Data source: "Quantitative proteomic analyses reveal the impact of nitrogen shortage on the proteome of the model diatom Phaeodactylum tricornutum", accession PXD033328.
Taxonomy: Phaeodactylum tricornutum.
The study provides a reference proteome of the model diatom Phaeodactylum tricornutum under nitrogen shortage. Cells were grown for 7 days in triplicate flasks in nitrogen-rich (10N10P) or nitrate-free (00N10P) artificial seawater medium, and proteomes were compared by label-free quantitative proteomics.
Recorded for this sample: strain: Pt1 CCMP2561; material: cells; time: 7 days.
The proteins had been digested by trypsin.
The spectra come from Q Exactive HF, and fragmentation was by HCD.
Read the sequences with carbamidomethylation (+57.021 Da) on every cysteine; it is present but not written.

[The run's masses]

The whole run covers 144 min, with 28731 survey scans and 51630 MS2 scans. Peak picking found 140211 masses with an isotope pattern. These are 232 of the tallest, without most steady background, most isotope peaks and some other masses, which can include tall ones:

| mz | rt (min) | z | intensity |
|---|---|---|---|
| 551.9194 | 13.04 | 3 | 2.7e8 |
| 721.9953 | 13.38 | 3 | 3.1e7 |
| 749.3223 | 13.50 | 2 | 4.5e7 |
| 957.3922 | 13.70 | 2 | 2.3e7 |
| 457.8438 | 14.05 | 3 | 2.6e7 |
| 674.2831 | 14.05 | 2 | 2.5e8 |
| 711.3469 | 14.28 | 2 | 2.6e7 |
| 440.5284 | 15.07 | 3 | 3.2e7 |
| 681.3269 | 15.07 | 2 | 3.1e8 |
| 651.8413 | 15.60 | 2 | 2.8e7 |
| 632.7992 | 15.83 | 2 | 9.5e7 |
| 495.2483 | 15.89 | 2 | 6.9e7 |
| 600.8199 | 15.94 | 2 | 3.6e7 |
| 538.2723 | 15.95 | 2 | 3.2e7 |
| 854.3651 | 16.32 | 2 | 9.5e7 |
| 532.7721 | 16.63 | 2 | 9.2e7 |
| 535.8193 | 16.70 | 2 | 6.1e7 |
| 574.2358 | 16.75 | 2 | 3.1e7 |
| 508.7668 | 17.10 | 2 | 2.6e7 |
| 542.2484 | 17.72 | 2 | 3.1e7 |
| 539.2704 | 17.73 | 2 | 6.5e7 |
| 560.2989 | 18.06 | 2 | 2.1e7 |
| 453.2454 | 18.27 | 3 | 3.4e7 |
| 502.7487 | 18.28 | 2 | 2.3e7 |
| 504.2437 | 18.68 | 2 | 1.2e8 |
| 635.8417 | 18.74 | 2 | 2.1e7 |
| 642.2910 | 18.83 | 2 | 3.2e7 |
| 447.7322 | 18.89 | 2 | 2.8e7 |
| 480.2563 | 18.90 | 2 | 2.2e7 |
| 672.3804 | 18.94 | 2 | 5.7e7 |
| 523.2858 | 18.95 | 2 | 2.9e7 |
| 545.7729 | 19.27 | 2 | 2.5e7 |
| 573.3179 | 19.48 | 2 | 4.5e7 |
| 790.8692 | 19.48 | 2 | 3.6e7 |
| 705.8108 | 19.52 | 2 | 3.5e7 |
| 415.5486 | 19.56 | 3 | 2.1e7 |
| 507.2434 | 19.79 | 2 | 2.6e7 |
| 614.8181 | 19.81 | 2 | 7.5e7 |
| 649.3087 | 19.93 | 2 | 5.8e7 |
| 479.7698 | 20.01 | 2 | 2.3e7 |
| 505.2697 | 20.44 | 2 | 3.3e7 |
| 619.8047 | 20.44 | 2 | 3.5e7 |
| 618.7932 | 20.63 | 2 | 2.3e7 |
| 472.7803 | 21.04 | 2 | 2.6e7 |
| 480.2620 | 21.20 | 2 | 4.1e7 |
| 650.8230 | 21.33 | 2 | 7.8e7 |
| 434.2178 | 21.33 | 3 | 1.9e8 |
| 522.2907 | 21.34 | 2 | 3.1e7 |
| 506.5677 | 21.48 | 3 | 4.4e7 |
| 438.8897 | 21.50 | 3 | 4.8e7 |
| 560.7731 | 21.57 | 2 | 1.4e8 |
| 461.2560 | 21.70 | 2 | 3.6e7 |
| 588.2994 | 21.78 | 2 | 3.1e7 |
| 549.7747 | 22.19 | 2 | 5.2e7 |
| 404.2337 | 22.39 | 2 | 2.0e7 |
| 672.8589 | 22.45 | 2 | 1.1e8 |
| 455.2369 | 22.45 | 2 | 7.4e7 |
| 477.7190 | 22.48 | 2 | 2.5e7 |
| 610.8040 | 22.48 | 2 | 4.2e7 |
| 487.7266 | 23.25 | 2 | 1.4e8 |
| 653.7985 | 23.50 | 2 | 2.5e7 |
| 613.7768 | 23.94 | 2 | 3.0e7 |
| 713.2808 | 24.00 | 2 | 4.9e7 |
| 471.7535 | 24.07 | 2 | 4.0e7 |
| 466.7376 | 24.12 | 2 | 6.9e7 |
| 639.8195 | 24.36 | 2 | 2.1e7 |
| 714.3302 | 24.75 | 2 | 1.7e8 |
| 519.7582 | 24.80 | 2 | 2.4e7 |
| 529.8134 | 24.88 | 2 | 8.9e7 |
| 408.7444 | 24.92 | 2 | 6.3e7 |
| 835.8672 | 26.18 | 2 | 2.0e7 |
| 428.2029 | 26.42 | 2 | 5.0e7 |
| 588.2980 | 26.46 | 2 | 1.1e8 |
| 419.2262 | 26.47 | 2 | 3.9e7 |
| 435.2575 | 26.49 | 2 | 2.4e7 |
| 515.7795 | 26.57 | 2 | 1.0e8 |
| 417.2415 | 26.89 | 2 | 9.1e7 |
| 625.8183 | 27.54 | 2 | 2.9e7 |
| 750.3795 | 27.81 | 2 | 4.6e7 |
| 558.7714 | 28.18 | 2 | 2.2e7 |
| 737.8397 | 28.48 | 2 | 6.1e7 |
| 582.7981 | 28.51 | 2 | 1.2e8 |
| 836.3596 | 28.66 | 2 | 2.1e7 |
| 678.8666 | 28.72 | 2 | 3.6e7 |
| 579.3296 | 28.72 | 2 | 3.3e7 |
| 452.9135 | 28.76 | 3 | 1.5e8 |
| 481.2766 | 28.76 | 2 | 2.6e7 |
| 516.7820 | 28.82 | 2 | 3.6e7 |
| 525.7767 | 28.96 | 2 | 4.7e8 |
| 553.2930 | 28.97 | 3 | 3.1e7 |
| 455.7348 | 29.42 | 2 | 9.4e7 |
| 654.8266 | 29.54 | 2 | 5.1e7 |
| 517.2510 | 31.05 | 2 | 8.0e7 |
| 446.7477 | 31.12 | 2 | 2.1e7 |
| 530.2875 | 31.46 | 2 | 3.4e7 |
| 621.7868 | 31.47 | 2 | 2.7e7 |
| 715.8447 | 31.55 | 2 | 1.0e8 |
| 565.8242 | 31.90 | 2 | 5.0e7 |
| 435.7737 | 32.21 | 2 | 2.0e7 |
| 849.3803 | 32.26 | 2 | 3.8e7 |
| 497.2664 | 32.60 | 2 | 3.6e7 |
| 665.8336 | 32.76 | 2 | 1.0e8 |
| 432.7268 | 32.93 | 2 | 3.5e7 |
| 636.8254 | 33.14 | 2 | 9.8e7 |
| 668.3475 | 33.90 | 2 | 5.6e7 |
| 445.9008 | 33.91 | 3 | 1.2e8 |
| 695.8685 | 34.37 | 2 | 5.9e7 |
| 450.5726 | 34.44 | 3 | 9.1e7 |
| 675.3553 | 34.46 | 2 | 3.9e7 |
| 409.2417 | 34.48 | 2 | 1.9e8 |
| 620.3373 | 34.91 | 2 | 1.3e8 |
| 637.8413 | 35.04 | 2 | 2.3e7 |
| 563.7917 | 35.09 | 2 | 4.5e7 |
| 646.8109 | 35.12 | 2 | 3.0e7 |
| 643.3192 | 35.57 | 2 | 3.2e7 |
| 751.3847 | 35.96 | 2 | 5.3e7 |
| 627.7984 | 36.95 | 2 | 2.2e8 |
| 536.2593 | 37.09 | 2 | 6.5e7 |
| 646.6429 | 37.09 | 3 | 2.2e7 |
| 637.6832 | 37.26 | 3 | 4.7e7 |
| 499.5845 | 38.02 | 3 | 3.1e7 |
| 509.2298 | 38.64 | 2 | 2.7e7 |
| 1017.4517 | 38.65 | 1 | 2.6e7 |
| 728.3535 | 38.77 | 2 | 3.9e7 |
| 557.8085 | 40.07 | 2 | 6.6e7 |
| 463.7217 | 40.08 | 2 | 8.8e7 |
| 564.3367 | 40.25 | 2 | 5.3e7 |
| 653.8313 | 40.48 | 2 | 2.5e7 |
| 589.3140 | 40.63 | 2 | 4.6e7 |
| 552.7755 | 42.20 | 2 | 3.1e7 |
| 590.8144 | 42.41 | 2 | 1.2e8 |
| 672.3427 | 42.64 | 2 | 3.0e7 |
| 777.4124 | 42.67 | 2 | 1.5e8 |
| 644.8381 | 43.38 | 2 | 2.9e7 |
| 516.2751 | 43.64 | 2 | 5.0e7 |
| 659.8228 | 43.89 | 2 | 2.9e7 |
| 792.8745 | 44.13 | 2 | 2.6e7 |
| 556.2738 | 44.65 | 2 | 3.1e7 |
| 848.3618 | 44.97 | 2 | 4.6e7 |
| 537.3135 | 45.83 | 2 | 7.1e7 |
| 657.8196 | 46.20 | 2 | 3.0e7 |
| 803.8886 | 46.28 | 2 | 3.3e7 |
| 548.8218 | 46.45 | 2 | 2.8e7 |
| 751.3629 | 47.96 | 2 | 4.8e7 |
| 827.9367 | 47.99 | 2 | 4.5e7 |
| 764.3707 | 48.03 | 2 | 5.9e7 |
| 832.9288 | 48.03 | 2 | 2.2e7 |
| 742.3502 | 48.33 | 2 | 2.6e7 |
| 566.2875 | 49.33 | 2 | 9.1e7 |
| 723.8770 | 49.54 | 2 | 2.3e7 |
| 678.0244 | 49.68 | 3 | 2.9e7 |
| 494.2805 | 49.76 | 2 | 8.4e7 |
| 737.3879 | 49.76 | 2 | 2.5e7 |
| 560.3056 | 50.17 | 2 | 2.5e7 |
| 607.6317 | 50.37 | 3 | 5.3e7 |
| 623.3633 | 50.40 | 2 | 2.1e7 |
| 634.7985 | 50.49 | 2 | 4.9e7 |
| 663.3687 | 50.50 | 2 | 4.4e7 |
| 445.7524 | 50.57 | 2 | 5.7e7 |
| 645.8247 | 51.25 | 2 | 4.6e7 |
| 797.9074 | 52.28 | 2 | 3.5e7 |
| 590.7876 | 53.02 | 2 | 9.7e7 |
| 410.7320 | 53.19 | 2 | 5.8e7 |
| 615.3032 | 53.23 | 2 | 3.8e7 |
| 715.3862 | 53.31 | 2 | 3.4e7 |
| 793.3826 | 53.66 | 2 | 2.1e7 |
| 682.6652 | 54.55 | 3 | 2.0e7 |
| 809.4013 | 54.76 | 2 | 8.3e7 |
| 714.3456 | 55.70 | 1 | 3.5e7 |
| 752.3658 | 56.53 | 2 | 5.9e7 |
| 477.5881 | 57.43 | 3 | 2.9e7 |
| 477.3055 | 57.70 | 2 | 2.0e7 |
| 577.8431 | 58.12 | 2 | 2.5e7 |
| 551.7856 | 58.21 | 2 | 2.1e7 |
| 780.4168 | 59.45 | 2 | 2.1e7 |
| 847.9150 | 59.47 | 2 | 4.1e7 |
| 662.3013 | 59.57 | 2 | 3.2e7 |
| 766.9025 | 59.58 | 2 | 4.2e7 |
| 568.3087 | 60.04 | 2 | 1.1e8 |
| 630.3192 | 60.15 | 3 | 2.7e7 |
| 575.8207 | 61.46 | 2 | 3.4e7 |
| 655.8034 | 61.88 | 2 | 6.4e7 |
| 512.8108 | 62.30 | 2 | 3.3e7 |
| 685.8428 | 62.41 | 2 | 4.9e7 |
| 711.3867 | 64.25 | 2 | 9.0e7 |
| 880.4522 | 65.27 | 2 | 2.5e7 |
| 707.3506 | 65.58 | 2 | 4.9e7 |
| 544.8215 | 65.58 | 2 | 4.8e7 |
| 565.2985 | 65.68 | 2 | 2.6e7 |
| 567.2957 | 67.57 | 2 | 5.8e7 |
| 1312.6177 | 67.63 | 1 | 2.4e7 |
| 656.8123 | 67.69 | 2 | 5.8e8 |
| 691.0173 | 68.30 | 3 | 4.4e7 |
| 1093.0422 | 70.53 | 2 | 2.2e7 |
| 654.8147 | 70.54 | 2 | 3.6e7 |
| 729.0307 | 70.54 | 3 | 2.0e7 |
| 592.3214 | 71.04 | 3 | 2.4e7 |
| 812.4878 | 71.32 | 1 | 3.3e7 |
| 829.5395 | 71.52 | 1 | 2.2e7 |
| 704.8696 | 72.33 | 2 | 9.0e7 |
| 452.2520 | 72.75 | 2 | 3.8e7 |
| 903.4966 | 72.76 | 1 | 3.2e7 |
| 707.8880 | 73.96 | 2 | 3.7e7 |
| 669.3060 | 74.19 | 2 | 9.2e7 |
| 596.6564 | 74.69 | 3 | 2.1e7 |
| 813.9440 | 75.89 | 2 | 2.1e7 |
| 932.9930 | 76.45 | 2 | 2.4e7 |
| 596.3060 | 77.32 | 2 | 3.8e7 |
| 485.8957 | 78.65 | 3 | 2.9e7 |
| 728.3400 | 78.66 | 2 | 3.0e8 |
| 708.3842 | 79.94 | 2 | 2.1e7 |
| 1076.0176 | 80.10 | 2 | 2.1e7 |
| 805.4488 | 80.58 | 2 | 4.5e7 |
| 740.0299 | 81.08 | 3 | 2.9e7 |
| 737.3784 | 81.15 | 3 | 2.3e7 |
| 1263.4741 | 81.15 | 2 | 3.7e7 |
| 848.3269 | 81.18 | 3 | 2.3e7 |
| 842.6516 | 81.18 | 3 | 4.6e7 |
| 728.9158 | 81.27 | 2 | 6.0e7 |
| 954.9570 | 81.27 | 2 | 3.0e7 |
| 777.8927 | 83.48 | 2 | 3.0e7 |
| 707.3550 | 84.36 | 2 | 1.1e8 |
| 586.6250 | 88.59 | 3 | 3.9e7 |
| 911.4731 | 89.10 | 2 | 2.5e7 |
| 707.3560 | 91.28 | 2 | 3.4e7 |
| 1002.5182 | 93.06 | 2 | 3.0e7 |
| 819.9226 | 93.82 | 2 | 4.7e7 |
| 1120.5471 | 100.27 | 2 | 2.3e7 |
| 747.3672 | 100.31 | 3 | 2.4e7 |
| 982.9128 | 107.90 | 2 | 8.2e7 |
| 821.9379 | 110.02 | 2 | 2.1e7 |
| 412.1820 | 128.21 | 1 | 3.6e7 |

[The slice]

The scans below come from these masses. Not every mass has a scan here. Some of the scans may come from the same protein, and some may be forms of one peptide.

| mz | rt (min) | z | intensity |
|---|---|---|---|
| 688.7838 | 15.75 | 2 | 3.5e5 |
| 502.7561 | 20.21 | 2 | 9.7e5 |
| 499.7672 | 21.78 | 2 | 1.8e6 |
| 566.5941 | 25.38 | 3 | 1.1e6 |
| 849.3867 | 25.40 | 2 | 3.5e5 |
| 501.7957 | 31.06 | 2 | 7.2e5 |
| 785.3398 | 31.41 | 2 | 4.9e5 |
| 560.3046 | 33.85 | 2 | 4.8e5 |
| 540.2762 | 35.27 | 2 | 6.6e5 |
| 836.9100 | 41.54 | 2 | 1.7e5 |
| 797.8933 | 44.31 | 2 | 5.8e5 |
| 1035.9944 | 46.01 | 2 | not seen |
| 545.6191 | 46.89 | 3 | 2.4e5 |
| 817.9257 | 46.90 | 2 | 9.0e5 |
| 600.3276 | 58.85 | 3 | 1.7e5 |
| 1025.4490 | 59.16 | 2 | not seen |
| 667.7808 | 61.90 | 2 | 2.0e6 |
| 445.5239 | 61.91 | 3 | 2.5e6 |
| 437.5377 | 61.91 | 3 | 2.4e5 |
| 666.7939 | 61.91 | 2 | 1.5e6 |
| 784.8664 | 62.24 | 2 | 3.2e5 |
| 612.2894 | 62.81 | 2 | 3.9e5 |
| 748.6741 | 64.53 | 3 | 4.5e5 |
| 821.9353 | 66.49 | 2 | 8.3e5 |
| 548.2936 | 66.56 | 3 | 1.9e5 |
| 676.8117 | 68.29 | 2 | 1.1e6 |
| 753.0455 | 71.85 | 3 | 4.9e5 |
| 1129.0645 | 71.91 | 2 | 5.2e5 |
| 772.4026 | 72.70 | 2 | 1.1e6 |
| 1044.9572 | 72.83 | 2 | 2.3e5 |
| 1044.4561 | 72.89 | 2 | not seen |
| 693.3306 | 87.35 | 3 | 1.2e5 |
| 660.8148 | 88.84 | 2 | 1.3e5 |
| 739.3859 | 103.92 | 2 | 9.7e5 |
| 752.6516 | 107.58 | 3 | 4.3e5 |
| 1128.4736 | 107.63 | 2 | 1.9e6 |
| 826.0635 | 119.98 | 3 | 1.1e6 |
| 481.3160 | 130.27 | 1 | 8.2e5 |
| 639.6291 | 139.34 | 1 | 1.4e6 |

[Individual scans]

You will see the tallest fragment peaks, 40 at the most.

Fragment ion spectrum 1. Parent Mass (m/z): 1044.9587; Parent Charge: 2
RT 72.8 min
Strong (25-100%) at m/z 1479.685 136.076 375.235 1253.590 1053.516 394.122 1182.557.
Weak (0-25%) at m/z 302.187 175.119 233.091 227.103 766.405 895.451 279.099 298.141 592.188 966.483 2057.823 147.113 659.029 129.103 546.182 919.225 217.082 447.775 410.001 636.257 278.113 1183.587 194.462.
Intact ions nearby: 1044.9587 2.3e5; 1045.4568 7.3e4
Fragment assignments: 175.12 -> y1, 375.24 -> y3, 766.41 -> y6, 895.45 -> y7, 966.48 -> y8, 1053.52 -> y9, 1182.56 -> y10, 1253.59 -> y11, 1479.69 -> y13, 279.10 -> b2, 394.12 -> b3, 592.19 -> b5-NH3, 217.08 -> DT internal, 227.10 -> PE internal, 136.08 -> Y immonium
Proposed peptides:
* YDDTNPEAESAEYIDSLR at M+1 (98%)
Protein: glutamine--tRNA ligase (PTTT1_LOCUS11366, A0A8J9X1D8)

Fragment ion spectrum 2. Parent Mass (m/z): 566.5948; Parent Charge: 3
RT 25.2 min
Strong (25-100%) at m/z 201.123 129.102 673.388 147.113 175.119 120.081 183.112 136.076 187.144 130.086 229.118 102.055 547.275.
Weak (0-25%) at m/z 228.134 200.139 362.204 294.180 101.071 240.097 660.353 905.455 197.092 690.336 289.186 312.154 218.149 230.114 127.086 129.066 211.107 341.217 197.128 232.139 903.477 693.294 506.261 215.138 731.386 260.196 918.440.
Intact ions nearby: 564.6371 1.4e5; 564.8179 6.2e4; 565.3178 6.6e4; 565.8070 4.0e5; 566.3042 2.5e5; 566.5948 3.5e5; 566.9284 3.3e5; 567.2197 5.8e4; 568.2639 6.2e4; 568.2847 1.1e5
Fragment assignments: 147.11 -> y1, 218.15 -> y2, 289.19 -> y3, 547.28 -> y5, 660.35 -> y6, 731.39 -> y7, 129.10 -> y1-H2O, 130.09 -> y1-NH3, 200.14 -> y2-H2O, 201.12 -> y2-NH3, 102.06 -> E immonium, 120.08 -> F immonium
Proposed peptides:
* KFECESEGAIEEAAK (90%)
Protein: Porphobilinogen deaminase, chloroplastic (PTTT1_LOCUS54484, A0A8J9TGU4)

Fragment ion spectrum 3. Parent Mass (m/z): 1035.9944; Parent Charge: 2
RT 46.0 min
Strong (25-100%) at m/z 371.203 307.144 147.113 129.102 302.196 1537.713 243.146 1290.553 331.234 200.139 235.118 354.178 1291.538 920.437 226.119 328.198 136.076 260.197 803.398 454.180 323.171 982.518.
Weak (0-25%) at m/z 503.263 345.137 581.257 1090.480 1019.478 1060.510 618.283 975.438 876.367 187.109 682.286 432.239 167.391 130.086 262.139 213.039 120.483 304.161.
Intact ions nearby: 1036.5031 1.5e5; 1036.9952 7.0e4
Fragment assignments: 147.11 -> y1, 260.20 -> y2, 331.23 -> y3, 876.37 -> b8, 975.44 -> b9, 1090.48 -> b10, 581.26 -> b11^2, 1290.55 -> b12, 129.10 -> y1-H2O, 130.09 -> y1-NH3, 136.08 -> Y immonium
Proposed peptides:
* [Acetyl]-SDRETSGTVDAEYSTVALK (90%)
Protein: glutamine--tRNA ligase (PTTT1_LOCUS11366, A0A8J9X1D8)

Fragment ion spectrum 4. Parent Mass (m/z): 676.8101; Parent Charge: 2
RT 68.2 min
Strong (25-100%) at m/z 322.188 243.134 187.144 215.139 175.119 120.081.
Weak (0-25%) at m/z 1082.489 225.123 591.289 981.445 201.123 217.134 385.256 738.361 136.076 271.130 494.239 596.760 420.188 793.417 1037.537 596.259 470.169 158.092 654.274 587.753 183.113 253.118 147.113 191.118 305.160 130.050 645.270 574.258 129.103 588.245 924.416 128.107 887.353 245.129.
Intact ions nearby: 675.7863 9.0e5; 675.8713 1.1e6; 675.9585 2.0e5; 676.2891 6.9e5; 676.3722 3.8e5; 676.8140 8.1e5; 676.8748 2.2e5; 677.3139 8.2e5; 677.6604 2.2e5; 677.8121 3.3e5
Fragment assignments: 175.12 -> y1, 322.19 -> y2, 494.24 -> y4, 591.29 -> y5, 738.36 -> y6, 924.42 -> y8, 981.45 -> y9, 1082.49 -> y10, 271.13 -> b2, 158.09 -> y1-NH3, 305.16 -> y2-NH3, 420.19 -> y3-NH3, 574.26 -> y5-NH3, 253.12 -> b2-H2O, 130.05 -> a1, 243.13 -> a2, 187.14 -> IT-CO internal, 215.14 -> IT internal, 217.13 -> FP-CO internal, 245.13 -> FP internal, 120.08 -> F immonium
Proposed peptides:
* [Acetyl]-DITGGEFPGDFR (85%)
* anything else (15%)
Protein: Fucoxanthin-chlorophyll a-c binding protein F, chloroplastic (FCPF, Q41094)

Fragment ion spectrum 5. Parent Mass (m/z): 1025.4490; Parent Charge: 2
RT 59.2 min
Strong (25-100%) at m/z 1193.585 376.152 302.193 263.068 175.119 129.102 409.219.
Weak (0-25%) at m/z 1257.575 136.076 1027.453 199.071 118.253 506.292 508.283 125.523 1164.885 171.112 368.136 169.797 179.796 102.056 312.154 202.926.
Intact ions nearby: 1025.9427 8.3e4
Fragment assignments: 175.12 -> y1, 409.22 -> y3, 508.28 -> y4, 1257.58 -> y10, 263.07 -> b2, 376.15 -> b3, 1193.59 -> y10-CH4SO, 199.07 -> b2-CH4SO, 312.15 -> b3-CH4SO, 102.06 -> E immonium, 136.08 -> Y immonium
Proposed peptides:
* M[Oxidation]DLESSNPNM[Oxidation]YDLVAYR (90%)
Protein: glutamine--tRNA ligase (PTTT1_LOCUS11366, A0A8J9X1D8)

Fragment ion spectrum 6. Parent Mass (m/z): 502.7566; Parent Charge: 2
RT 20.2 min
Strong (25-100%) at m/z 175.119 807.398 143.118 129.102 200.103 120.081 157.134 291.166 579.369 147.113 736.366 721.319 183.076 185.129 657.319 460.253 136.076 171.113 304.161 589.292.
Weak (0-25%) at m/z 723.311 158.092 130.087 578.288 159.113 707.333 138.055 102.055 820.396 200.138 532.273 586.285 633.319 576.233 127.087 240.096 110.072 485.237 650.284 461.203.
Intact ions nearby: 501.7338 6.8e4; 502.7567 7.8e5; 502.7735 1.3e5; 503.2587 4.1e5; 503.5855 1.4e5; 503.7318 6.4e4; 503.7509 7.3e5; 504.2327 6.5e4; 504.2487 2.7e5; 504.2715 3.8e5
Fragment assignments: 147.11 -> y1, 291.17 -> y3, 650.28 -> y6, 721.32 -> y7, 171.11 -> b2, 129.10 -> y1-H2O, 130.09 -> y1-NH3, 485.24 -> y5-H2O, 586.29 -> y6-CH4SO, 657.32 -> y7-CH4SO, 143.12 -> a2
Proposed peptides:
* GLIAM[Oxidation]PDGSK (99%)
Protein: Porphobilinogen deaminase, chloroplastic (PTTT1_LOCUS54484, A0A8J9TGU4)
Further peaks fit a co-eluting peptide: AQAFEGVER (2+, m/z 503.75): 175.12 -> y1, 200.10 -> b2, 304.16 -> y2, 460.25 -> y4, 589.29 -> y5, 736.37 -> y6, 807.40 -> y7

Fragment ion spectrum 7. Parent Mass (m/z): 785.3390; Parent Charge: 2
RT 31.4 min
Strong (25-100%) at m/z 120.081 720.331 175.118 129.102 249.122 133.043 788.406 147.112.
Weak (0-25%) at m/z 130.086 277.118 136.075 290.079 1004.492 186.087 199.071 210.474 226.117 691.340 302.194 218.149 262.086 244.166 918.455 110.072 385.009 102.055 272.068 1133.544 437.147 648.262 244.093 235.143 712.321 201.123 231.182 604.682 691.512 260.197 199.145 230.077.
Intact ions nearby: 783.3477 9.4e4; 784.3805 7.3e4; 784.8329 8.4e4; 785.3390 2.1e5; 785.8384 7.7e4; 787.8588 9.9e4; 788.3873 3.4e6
Fragment assignments: 147.11 -> y1, 218.15 -> y2, 788.41 -> y8, 1004.49 -> y10, 1133.54 -> y11, 277.12 -> b2, 437.15 -> b3, 129.10 -> y1-H2O, 130.09 -> y1-NH3, 201.12 -> y2-NH3, 249.12 -> a2, 262.09 -> EC-CO internal, 272.07 -> EC-H2O internal, 290.08 -> EC internal, 102.06 -> E immonium, 120.08 -> F immonium, 133.04 -> C(cam) immonium
Proposed peptides:
* FECESEGAIEEAAK (90%)
Protein: Porphobilinogen deaminase, chloroplastic (PTTT1_LOCUS54484, A0A8J9TGU4)

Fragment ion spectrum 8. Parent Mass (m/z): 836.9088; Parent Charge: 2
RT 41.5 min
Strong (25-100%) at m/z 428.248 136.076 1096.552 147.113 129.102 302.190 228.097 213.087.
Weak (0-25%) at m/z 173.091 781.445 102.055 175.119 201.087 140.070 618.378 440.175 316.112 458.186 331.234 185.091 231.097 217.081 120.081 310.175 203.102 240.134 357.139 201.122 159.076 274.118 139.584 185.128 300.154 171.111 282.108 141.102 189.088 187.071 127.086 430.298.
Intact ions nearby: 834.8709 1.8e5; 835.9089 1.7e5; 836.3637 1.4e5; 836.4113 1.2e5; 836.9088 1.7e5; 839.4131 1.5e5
Fragment assignments: 147.11 -> y1, 331.23 -> y3, 430.30 -> y4, 618.38 -> y6, 781.45 -> y7, 1096.55 -> y10, 231.10 -> b2, 129.10 -> y1-H2O, 213.09 -> b2-H2O, 357.14 -> b4-H2O, 458.19 -> b5-H2O, 102.06 -> a1, 203.10 -> a2, 316.11 -> DAE internal, 136.08 -> Y immonium
Proposed peptides:
* ETSGTVDAEYSTVALK at M+2 (90%)
Protein: glutamine--tRNA ligase (PTTT1_LOCUS11366, A0A8J9X1D8)

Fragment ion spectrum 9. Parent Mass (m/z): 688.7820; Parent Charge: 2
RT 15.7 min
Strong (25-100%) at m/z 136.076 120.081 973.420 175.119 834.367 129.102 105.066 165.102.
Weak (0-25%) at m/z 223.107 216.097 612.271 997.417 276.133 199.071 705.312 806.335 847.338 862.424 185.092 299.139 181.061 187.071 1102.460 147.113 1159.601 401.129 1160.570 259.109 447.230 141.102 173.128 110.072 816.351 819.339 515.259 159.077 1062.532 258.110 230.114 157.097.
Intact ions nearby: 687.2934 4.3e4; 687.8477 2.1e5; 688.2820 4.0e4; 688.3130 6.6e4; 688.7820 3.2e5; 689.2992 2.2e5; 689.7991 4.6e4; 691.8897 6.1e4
Fragment assignments: 175.12 -> y1, 447.23 -> y4, 705.31 -> y6, 834.37 -> y7, 997.42 -> y8, 816.35 -> y7-H2O, 199.07 -> b2-H2O, 136.08 -> Y immonium
Proposed peptides:
* ESYYEEEQSGR (99%)
Protein: Uncharacterized protein (PTTT1_LOCUS19151, A0A8J9X2U3)

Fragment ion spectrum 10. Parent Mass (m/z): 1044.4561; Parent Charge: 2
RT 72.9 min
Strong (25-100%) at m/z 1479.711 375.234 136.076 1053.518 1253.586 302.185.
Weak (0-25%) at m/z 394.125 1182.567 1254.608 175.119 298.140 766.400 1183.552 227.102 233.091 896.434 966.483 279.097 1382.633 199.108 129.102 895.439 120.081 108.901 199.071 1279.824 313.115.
Fragment assignments: 175.12 -> y1, 375.23 -> y3, 766.40 -> y6, 895.44 -> y7, 966.48 -> y8, 1053.52 -> y9, 1182.57 -> y10, 1253.59 -> y11, 1382.63 -> y12, 1479.71 -> y13, 279.10 -> b2, 394.13 -> b3, 199.11 -> PE-CO internal, 227.10 -> PE internal, 298.14 -> PEA internal, 136.08 -> Y immonium
Proposed peptides:
* YDDTNPEAESAEYIDSLR (99%)
Protein: glutamine--tRNA ligase (PTTT1_LOCUS11366, A0A8J9X1D8)

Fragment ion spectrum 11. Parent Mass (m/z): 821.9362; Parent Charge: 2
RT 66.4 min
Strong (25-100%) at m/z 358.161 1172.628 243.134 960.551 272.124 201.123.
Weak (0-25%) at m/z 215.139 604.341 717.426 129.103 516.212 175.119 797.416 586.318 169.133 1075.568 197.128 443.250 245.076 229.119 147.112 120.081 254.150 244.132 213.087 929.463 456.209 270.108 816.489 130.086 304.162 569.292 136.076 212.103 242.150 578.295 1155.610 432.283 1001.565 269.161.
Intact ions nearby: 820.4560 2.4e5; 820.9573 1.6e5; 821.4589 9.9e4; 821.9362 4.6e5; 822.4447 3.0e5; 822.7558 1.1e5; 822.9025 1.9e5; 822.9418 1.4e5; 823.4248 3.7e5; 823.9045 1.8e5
Fragment assignments: 175.12 -> y1, 604.34 -> y6, 717.43 -> y7, 816.49 -> y8, 960.55 -> y10, 1075.57 -> y11, 1172.63 -> y12, 243.13 -> b2, 358.16 -> b3, 1155.61 -> y12-NH3, 215.14 -> a2, 201.12 -> SL internal, 213.09 -> PD internal, 229.12 -> DI internal, 245.08 -> ED internal, 270.11 -> PDG internal, 456.21 -> PDGSV internal, 569.29 -> PDGSVI internal
Proposed peptides:
* IEDIPDGSVIGTASLR (99%)
Protein: Porphobilinogen deaminase, chloroplastic (PTTT1_LOCUS54484, A0A8J9TGU4)

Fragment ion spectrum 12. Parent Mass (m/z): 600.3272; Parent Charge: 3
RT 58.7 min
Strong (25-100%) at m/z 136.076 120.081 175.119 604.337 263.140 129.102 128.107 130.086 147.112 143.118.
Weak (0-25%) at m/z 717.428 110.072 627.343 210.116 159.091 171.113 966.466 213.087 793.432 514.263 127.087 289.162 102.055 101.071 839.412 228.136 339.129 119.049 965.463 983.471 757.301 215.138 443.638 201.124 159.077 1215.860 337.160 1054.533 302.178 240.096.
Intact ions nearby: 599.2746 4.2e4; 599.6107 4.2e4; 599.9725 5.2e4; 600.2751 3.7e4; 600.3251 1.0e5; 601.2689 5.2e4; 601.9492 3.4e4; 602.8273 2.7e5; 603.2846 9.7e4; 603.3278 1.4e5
Compared with scan 11, the neutral mass is about 156.10 Da heavier. Recurring here: that scan's y1, y6 and y7. Shifted by that mass: that scan's b3 to 514.26 (b4 here).
Fragment assignments: 175.12 -> y1, 604.34 -> y6, 717.43 -> y7, 514.26 -> b4, 627.34 -> b5, 839.41 -> b7, 983.47 -> b9, 127.09 -> b2-NH3^2, 965.46 -> b9-H2O, 966.47 -> b9-NH3, 102.06 -> E immonium
Proposed peptides:
* RIEDIPDGSVIGTASLR (90%)
Protein: Porphobilinogen deaminase, chloroplastic (PTTT1_LOCUS54484, A0A8J9TGU4)

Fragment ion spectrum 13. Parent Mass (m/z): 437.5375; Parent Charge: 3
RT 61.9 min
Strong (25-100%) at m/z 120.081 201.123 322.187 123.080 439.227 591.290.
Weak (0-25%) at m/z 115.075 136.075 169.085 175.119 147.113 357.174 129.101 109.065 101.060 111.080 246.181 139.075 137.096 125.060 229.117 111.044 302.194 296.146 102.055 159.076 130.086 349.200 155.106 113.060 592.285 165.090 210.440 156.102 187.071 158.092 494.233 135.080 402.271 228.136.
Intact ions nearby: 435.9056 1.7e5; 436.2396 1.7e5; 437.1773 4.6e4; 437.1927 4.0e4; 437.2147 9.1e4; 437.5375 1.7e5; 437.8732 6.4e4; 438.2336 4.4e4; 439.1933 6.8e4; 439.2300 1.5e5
Against scan 4, this peptide measures about 42.01 Da lighter. The peaks in common include scan 4's y1, y2, y4 and y5. Moved by the same mass: scan 4's b2 to 229.12.
Fragment assignments: 175.12 -> y1, 322.19 -> y2, 494.23 -> y4, 591.29 -> y5, 296.15 -> y5^2, 229.12 -> b2, 158.09 -> y1-NH3, 201.12 -> a2, 159.08 -> TG internal, 187.07 -> GE internal, 102.06 -> E immonium, 120.08 -> F immonium
Proposed peptides:
* DITGGEFPGDFR (90%)
Protein: Fucoxanthin-chlorophyll a-c binding protein F, chloroplastic (FCPF, Q41094)

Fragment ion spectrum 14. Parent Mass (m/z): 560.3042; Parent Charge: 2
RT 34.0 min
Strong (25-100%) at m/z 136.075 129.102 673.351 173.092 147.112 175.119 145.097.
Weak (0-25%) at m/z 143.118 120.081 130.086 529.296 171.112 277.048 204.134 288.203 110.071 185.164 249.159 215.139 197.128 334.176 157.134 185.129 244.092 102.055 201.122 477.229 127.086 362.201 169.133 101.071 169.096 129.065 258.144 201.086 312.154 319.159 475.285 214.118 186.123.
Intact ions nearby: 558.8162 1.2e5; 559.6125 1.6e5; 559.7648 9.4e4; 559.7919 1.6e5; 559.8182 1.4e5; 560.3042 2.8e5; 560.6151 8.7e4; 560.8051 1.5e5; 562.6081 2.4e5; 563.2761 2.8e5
Fragment assignments: 147.11 -> y1, 204.13 -> y2, 362.20 -> y4, 477.23 -> y5, 673.35 -> y7, 171.11 -> b2, 334.18 -> b3, 129.10 -> y1-H2O, 130.09 -> y1-NH3, 186.12 -> y2-H2O, 143.12 -> a2, 312.15 -> PVD internal, 136.08 -> Y immonium
Proposed peptides:
* VAYIPVDGTGK (99%)
Protein: CTP synthase (glutamine hydrolyzing) (PTTT1_LOCUS34962, A0A8J9S9G7)

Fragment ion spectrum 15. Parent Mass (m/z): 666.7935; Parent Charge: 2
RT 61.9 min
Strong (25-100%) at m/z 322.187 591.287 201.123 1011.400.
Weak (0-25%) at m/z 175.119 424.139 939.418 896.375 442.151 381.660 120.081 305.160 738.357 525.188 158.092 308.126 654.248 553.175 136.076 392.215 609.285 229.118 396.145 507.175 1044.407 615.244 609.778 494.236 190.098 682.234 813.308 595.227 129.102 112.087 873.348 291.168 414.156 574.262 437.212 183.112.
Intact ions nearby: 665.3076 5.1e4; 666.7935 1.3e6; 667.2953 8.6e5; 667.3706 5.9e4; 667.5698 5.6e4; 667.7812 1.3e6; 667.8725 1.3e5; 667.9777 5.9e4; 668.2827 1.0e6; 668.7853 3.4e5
Against scan 13, the neutral mass is about 21.98 Da heavier. Shared peaks include that scan's b2, y1, y2, y4 and y5.
Fragment assignments: 175.12 -> y1, 322.19 -> y2, 437.21 -> y3, 494.24 -> y4, 591.29 -> y5, 738.36 -> y6, 609.29 -> y11^2, 229.12 -> b2, 595.23 -> b6, 896.38 -> b9, 1011.40 -> b10, 158.09 -> y1-NH3, 305.16 -> y2-NH3, 574.26 -> y5-NH3, 201.12 -> a2, 112.09 -> R-NH3 immonium, 120.08 -> F immonium
Proposed peptides:
* DITGGEFPGDFR, carrying a sodium ion in place of a proton (+21.982 Da) at an undetermined site (90%)
Protein: Fucoxanthin-chlorophyll a-c binding protein F, chloroplastic (FCPF, Q41094)

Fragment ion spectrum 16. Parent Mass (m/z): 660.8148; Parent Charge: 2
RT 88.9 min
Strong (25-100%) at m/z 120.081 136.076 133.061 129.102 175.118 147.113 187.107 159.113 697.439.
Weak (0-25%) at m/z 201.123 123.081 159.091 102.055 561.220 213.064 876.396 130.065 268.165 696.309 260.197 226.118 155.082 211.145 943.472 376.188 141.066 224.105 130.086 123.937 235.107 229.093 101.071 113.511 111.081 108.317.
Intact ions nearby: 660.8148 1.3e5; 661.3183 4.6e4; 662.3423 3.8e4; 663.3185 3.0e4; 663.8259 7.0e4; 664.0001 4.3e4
Fragment assignments: none made
Proposed peptides: no peptide assigned

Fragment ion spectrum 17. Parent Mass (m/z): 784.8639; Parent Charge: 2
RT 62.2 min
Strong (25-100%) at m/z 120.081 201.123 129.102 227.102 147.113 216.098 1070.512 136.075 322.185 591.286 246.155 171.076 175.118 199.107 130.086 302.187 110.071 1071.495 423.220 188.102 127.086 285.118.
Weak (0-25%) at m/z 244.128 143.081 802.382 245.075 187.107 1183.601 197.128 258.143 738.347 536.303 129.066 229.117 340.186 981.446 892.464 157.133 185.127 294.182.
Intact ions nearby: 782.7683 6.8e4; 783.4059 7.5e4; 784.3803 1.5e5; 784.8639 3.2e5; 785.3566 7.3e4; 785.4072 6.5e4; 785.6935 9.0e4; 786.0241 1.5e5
Fragment assignments: 147.11 -> y1, 423.22 -> y3, 536.30 -> y4, 892.46 -> y7, 216.10 -> b2, 129.10 -> y1-H2O, 130.09 -> y1-NH3, 258.14 -> y2-H2O, 285.12 -> b3-H2O, 188.10 -> a2, 120.08 -> F immonium
Proposed peptides:
* NTSVDCNLELFEK (90%)
Protein: glutamine--tRNA ligase (PTTT1_LOCUS11366, A0A8J9X1D8)

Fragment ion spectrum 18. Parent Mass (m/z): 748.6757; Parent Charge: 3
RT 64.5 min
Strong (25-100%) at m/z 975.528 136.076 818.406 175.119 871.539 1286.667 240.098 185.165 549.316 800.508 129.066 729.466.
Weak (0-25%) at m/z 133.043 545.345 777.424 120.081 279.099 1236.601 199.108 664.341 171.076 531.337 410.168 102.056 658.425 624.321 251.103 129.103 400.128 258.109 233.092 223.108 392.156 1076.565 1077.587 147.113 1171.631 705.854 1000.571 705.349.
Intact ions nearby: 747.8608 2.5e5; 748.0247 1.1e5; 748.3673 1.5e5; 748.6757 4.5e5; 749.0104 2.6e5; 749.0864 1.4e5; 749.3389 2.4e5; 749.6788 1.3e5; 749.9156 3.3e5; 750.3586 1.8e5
Against scan 10, the neutral mass is about 156.11 Da heavier. Recurring here: scan 10's b2 and y1. Shifted by that mass: that scan's y3 to 531.34 (y4 here).
Fragment assignments: 175.12 -> y1, 531.34 -> y4, 705.35 -> y12^2, 818.41 -> y14^2, 279.10 -> b2, 251.10 -> a2, 102.06 -> E immonium, 136.08 -> Y immonium, 705.85 -> y12^2 13C
Proposed peptides:
* YDDTNPEAESAEYIDSLRR (90%)
Protein: glutamine--tRNA ligase (PTTT1_LOCUS11366, A0A8J9X1D8)
Further peaks fit a co-eluting peptide: EQCTPTLDINFR (2+, m/z 747.36): 258.11 -> b2, 549.32 -> y4, 664.34 -> y5, 777.42 -> y6, 975.53 -> y8, 1236.60 -> y10

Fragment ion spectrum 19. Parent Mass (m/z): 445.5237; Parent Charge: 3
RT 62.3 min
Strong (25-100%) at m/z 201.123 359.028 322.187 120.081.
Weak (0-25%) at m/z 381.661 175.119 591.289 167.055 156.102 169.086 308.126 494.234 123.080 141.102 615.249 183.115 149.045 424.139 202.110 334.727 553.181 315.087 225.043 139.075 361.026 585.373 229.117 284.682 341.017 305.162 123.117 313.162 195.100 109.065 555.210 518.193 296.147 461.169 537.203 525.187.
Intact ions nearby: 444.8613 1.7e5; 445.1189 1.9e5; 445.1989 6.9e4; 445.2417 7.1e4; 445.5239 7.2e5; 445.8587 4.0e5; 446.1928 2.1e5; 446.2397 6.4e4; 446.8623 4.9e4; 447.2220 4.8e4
Compared with scan 13, this peptide measures about 23.96 Da heavier. The peaks in common include that scan's b2, y1 and y2. Moved by the same mass, divided by the ion's charge: scan 13's y4 to 518.19, y5 to 615.25, y5^2 to 308.13.
Fragment assignments: 175.12 -> y1, 322.19 -> y2, 461.17 -> y3, 518.19 -> y4, 615.25 -> y5, 308.13 -> y5^2, 381.66 -> y6^2, 229.12 -> b2, 305.16 -> y2-NH3, 201.12 -> a2, 120.08 -> F immonium
Proposed peptides:
* DITGGEFPGDFR with an aluminium ion in place of three protons (+23.958 Da) (unlocalised) (90%)
Protein: Fucoxanthin-chlorophyll a-c binding protein F, chloroplastic (FCPF, Q41094)

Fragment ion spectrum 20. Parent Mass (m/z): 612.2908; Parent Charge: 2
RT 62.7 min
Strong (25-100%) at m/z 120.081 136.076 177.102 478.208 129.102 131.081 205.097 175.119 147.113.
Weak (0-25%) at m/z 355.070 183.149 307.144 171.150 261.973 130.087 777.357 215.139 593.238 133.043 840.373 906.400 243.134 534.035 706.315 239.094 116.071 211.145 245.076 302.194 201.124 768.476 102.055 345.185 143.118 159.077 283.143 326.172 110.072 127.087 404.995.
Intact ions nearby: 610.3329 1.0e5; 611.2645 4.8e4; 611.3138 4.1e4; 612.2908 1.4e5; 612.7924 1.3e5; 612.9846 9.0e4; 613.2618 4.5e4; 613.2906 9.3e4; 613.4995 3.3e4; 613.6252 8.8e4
Fragment assignments: 147.11 -> y1, 307.14 -> y2, 478.21 -> y4, 593.24 -> y5, 706.32 -> y6, 777.36 -> y7, 906.40 -> y8, 205.10 -> b2, 129.10 -> y1-H2O, 130.09 -> y1-NH3, 177.10 -> a2, 215.14 -> LE-CO internal, 243.13 -> LE internal, 102.06 -> E immonium, 120.08 -> F immonium, 133.04 -> C(cam) immonium
Proposed peptides:
* GFLEALDGNCK (99%)
Protein: Porphobilinogen deaminase, chloroplastic (PTTT1_LOCUS54484, A0A8J9TGU4)

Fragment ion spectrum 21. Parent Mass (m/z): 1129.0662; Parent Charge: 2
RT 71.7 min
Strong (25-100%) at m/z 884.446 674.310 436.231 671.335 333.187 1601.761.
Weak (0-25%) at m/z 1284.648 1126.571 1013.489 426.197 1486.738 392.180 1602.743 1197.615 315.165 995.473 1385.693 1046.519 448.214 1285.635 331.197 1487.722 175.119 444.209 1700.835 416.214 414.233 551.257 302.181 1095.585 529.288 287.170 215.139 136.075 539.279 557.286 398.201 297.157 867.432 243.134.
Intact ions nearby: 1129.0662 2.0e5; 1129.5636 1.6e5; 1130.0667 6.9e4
Fragment assignments: 175.12 -> y1, 333.19 -> y3, 448.21 -> y4, 674.31 -> y6, 884.45 -> y8, 1013.49 -> y9, 1126.57 -> y10, 1197.62 -> y11, 1284.65 -> y12, 1385.69 -> y13, 1486.74 -> y14, 1601.76 -> y15, 1700.84 -> y16, 243.13 -> b2, 444.21 -> b5, 557.29 -> b6, 995.47 -> y9-H2O, 426.20 -> b5-H2O, 539.28 -> b6-H2O, 215.14 -> a2, 416.21 -> a5, 315.17 -> SGGL internal
Proposed peptides:
* LESGGLVDTTSALEPLPEDASR (99%)
Protein: Uncharacterized protein (PHATRDRAFT_44659, B7FUU4)

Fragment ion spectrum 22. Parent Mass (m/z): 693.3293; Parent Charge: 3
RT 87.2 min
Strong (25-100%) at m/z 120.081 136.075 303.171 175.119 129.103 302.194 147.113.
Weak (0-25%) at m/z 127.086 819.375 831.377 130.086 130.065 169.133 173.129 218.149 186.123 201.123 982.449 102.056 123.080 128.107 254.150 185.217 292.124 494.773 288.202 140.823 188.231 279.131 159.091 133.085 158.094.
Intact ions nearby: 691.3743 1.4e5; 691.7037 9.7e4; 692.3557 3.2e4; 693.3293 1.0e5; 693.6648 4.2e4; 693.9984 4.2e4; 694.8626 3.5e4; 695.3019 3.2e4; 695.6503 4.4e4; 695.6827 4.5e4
Fragment assignments: none made
Proposed peptides: no reliable match

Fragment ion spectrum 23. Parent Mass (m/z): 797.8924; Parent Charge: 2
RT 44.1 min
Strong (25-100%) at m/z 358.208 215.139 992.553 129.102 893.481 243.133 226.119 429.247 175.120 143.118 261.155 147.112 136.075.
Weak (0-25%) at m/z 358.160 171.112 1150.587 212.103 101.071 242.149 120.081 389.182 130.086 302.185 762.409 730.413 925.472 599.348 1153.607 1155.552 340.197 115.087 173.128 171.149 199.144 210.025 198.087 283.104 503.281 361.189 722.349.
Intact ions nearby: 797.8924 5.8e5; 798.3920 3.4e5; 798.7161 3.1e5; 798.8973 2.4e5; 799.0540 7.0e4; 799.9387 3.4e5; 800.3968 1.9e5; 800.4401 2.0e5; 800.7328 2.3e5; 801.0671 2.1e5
Fragment assignments: 147.11 -> y1, 261.16 -> y2, 358.21 -> y3, 429.25 -> y4, 599.35 -> y6, 762.41 -> y7, 925.47 -> y8, 1150.59 -> y10, 243.13 -> b2, 358.16 -> b3, 129.10 -> y1-H2O, 130.09 -> y1-NH3, 340.20 -> y3-H2O, 215.14 -> a2, 143.12 -> GL-CO internal, 171.11 -> GL internal, 212.10 -> PN internal, 226.12 -> PQ internal, 242.15 -> GLA internal, 389.18 -> PQY internal, 722.35 -> PQYYGL internal, 101.07 -> Q immonium, 136.08 -> Y immonium
Proposed peptides:
* LEDSPQYYGLAPNK (99%)
Protein: glutamine--tRNA ligase (PTTT1_LOCUS11366, A0A8J9X1D8)

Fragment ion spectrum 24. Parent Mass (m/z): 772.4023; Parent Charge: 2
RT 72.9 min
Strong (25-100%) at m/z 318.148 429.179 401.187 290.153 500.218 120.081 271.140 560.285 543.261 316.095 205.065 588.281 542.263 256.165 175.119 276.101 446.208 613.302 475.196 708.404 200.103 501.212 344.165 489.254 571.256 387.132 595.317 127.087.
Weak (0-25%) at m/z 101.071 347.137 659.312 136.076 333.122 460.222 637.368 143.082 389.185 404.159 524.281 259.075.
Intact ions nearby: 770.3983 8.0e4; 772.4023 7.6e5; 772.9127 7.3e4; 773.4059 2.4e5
Fragment assignments: 659.31 -> y5, 143.08 -> b2, 271.14 -> b3, 475.20 -> b5, 588.28 -> b6, 595.32 -> y5-CH4SO, 708.40 -> y6-CH4SO, 524.28 -> b6-CH4SO, 571.26 -> b6-NH3, 637.37 -> b7-CH4SO, 560.29 -> a6, 101.07 -> Q immonium
Proposed peptides:
* AAQM[Oxidation]GILALM[Oxidation]VHEK (90%)
Protein: Fucoxanthin-chlorophyll a-c binding protein F, chloroplastic (FCPF, Q41094)

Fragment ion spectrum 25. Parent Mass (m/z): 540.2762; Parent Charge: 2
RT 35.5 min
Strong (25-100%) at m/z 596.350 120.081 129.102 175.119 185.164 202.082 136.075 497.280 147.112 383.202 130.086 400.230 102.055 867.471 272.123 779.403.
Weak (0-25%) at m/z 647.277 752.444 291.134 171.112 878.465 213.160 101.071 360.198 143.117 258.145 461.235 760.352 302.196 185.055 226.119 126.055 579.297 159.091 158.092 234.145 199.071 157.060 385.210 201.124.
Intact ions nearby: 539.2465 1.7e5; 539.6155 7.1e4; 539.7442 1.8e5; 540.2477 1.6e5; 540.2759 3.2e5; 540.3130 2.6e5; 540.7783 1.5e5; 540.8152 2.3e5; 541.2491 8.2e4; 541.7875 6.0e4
Fragment assignments: 175.12 -> y1, 779.40 -> y6, 878.47 -> y7, 202.08 -> b2, 158.09 -> y1-NH3, 185.06 -> b2-NH3, 101.07 -> Q immonium, 102.06 -> E immonium, 120.08 -> F immonium
Proposed peptides:
* SNVSLQFER (98%)
Protein: glutamine--tRNA ligase (PTTT1_LOCUS11366, A0A8J9X1D8)

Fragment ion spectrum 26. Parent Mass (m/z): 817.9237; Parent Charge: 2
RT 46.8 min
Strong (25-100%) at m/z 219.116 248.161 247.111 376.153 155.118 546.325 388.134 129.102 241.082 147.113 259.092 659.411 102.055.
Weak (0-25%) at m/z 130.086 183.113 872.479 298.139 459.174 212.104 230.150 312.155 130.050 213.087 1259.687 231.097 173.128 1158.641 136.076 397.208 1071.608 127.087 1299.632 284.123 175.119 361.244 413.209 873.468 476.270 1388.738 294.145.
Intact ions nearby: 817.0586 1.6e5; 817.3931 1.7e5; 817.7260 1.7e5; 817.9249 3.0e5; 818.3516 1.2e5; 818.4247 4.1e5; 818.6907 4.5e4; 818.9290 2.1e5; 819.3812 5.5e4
Fragment assignments: 147.11 -> y1, 248.16 -> y2, 361.24 -> y3, 546.33 -> y5, 659.41 -> y6, 1071.61 -> y10, 1158.64 -> y11, 1259.69 -> y12, 1388.74 -> y13, 247.11 -> b2, 376.15 -> b3, 129.10 -> y1-H2O, 130.09 -> y1-NH3, 230.15 -> y2-H2O, 183.11 -> b2-CH4SO, 312.16 -> b3-CH4SO, 219.12 -> a2, 213.09 -> ET-H2O internal, 231.10 -> ET internal, 102.06 -> E immonium
Proposed peptides:
* M[Oxidation]VETSGQQVLGQITK (99%)
Protein: Porphobilinogen deaminase, chloroplastic (PTTT1_LOCUS54484, A0A8J9TGU4)

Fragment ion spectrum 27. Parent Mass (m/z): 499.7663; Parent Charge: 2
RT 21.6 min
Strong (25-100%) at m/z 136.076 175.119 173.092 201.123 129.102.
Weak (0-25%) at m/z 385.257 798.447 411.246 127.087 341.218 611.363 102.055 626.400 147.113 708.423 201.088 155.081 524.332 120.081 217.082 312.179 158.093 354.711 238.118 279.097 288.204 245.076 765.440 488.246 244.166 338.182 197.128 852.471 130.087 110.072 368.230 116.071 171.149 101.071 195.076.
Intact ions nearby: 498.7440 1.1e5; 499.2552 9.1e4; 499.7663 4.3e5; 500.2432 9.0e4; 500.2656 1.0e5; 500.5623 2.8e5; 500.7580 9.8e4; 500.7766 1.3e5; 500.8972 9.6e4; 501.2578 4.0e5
Fragment assignments: 175.12 -> y1, 288.20 -> y2, 385.26 -> y3, 626.40 -> y5, 798.45 -> y7, 201.09 -> b2, 158.09 -> y1-NH3, 368.23 -> y3-NH3, 173.09 -> a2, 101.07 -> Q immonium, 102.06 -> E immonium
Proposed peptides:
* AEGDIQPLR (99%)
Protein: Porphobilinogen deaminase, chloroplastic (PTTT1_LOCUS54484, A0A8J9TGU4)

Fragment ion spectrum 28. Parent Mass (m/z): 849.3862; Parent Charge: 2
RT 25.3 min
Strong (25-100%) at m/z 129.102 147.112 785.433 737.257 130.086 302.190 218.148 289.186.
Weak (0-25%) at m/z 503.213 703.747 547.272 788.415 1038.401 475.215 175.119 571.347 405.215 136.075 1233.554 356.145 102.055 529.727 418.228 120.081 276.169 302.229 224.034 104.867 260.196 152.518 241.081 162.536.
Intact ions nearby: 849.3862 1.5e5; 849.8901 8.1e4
Same neutral mass as scan 2, in a different charge state and at about the same time. Recurring here: scan 2's y1, y2, y3 and y5.
Fragment assignments: 147.11 -> y1, 218.15 -> y2, 289.19 -> y3, 418.23 -> y4, 547.27 -> y5, 788.42 -> y8, 276.17 -> b2, 405.22 -> b3, 129.10 -> y1-H2O, 130.09 -> y1-NH3, 102.06 -> E immonium, 120.08 -> F immonium
Proposed peptides:
* KFECESEGAIEEAAK (99%)
Protein: Porphobilinogen deaminase, chloroplastic (PTTT1_LOCUS54484, A0A8J9TGU4)

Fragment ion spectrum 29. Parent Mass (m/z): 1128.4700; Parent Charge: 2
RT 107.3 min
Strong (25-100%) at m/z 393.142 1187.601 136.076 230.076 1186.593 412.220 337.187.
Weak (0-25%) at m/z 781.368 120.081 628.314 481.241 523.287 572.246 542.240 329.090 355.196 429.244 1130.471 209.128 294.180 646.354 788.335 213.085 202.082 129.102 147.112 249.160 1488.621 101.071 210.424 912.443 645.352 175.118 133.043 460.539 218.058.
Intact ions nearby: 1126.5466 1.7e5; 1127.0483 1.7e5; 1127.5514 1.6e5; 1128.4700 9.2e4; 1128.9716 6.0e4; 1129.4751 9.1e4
Fragment assignments: 147.11 -> y1, 294.18 -> y2, 523.29 -> y4, 781.37 -> y6, 1488.62 -> y12, 230.08 -> b2, 393.14 -> b3, 129.10 -> y1-H2O, 202.08 -> a2, 101.07 -> Q immonium, 120.08 -> F immonium, 136.08 -> Y immonium
Proposed peptides:
* NDYIDFGWDSFDEETQFK (90%)
Protein: Fucoxanthin-chlorophyll a-c binding protein F, chloroplastic (FCPF, Q41094)

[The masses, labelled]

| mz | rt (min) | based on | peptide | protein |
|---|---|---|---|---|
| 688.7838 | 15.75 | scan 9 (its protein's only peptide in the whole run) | ESYYEEEQSGR | Uncharacterized protein (A0A8J9X2U3) (rests on one peptide) |
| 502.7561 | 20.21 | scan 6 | GLIAM[Oxidation]PDGSK | Porphobilinogen deaminase, chloroplastic (A0A8J9TGU4) |
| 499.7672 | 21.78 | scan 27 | AEGDIQPLR | Porphobilinogen deaminase, chloroplastic (A0A8J9TGU4) |
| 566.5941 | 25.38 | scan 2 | KFECESEGAIEEAAK | Porphobilinogen deaminase, chloroplastic (A0A8J9TGU4) |
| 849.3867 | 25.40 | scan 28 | KFECESEGAIEEAAK | Porphobilinogen deaminase, chloroplastic (A0A8J9TGU4) |
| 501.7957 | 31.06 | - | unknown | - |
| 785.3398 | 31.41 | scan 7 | FECESEGAIEEAAK | Porphobilinogen deaminase, chloroplastic (A0A8J9TGU4) |
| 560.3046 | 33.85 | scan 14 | VAYIPVDGTGK | CTP synthase (glutamine hydrolyzing) (A0A8J9S9G7) |
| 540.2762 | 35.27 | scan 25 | SNVSLQFER | glutamine--tRNA ligase (A0A8J9X1D8) |
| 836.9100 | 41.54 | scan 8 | ETSGTVDAEYSTVALK at M+2 | glutamine--tRNA ligase (A0A8J9X1D8) |
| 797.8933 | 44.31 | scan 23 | LEDSPQYYGLAPNK | glutamine--tRNA ligase (A0A8J9X1D8) |
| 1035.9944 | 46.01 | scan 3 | [Acetyl]-SDRETSGTVDAEYSTVALK | glutamine--tRNA ligase (A0A8J9X1D8) |
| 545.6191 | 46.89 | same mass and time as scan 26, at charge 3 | M[Oxidation]VETSGQQVLGQITK | Porphobilinogen deaminase, chloroplastic (A0A8J9TGU4) |
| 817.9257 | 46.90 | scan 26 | M[Oxidation]VETSGQQVLGQITK | Porphobilinogen deaminase, chloroplastic (A0A8J9TGU4) |
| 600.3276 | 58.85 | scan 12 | RIEDIPDGSVIGTASLR | Porphobilinogen deaminase, chloroplastic (A0A8J9TGU4) |
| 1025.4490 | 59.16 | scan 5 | M[Oxidation]DLESSNPNM[Oxidation]YDLVAYR | glutamine--tRNA ligase (A0A8J9X1D8) |
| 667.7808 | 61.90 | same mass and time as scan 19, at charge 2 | DITGGEFPGDFR plus an aluminium ion in place of three protons (+23.958 Da), site not determined | FCPF |
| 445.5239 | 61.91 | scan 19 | DITGGEFPGDFR with an aluminium ion in place of three protons (+23.958 Da); the site is not settled | FCPF |
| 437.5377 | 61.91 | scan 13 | DITGGEFPGDFR | FCPF |
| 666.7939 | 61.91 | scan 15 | DITGGEFPGDFR with a sodium ion in place of a proton (+21.982 Da) (unlocalised) | FCPF |
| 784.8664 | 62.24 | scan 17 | NTSVDCNLELFEK | glutamine--tRNA ligase (A0A8J9X1D8) |
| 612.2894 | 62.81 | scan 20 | GFLEALDGNCK | Porphobilinogen deaminase, chloroplastic (A0A8J9TGU4) |
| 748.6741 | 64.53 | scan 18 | YDDTNPEAESAEYIDSLRR | glutamine--tRNA ligase (A0A8J9X1D8) |
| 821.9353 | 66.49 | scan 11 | IEDIPDGSVIGTASLR | Porphobilinogen deaminase, chloroplastic (A0A8J9TGU4) |
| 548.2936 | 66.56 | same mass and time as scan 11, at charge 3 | IEDIPDGSVIGTASLR | Porphobilinogen deaminase, chloroplastic (A0A8J9TGU4) |
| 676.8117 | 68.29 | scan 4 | [Acetyl]-DITGGEFPGDFR | FCPF |
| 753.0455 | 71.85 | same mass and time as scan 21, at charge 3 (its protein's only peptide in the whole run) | LESGGLVDTTSALEPLPEDASR | Uncharacterized protein (B7FUU4) (rests on one peptide) |
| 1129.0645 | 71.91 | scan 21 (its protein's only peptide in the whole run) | LESGGLVDTTSALEPLPEDASR | Uncharacterized protein (B7FUU4) (rests on one peptide) |
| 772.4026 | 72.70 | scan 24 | AAQM[Oxidation]GILALM[Oxidation]VHEK | FCPF |
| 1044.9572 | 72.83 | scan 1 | YDDTNPEAESAEYIDSLR at M+1 | glutamine--tRNA ligase (A0A8J9X1D8) |
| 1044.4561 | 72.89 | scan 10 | YDDTNPEAESAEYIDSLR | glutamine--tRNA ligase (A0A8J9X1D8) |
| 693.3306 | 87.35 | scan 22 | unknown | - |
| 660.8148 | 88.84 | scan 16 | unknown | - |
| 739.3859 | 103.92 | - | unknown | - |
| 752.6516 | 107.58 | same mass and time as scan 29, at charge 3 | NDYIDFGWDSFDEETQFK | FCPF |
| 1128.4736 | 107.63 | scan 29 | NDYIDFGWDSFDEETQFK | FCPF |
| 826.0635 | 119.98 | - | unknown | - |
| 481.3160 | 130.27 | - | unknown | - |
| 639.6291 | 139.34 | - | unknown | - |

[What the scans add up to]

- Scans 1, 3, 5, 8, 10, 17, 18, 23 and 25: 8 peptides of glutamine--tRNA ligase (PTTT1_LOCUS11366, A0A8J9X1D8). These scans cover residues 2-20, 89-107, 190-202, 219-235, 441-454 and 561-569 of its 697 residues.
- Scans 2, 6, 7, 11, 12, 20, 26, 27 and 28: 8 peptides of Porphobilinogen deaminase, chloroplastic (PTTT1_LOCUS54484, A0A8J9TGU4). These scans cover residues 2-10, 124-140, 242-252, 270-294 and 315-329 of its 329 residues.
- Scans 4, 13, 15, 19, 24 and 29: 3 peptides of Fucoxanthin-chlorophyll a-c binding protein F, chloroplastic (FCPF, Q41094). These scans cover residues 136-165 and 176-189 of its 197 residues.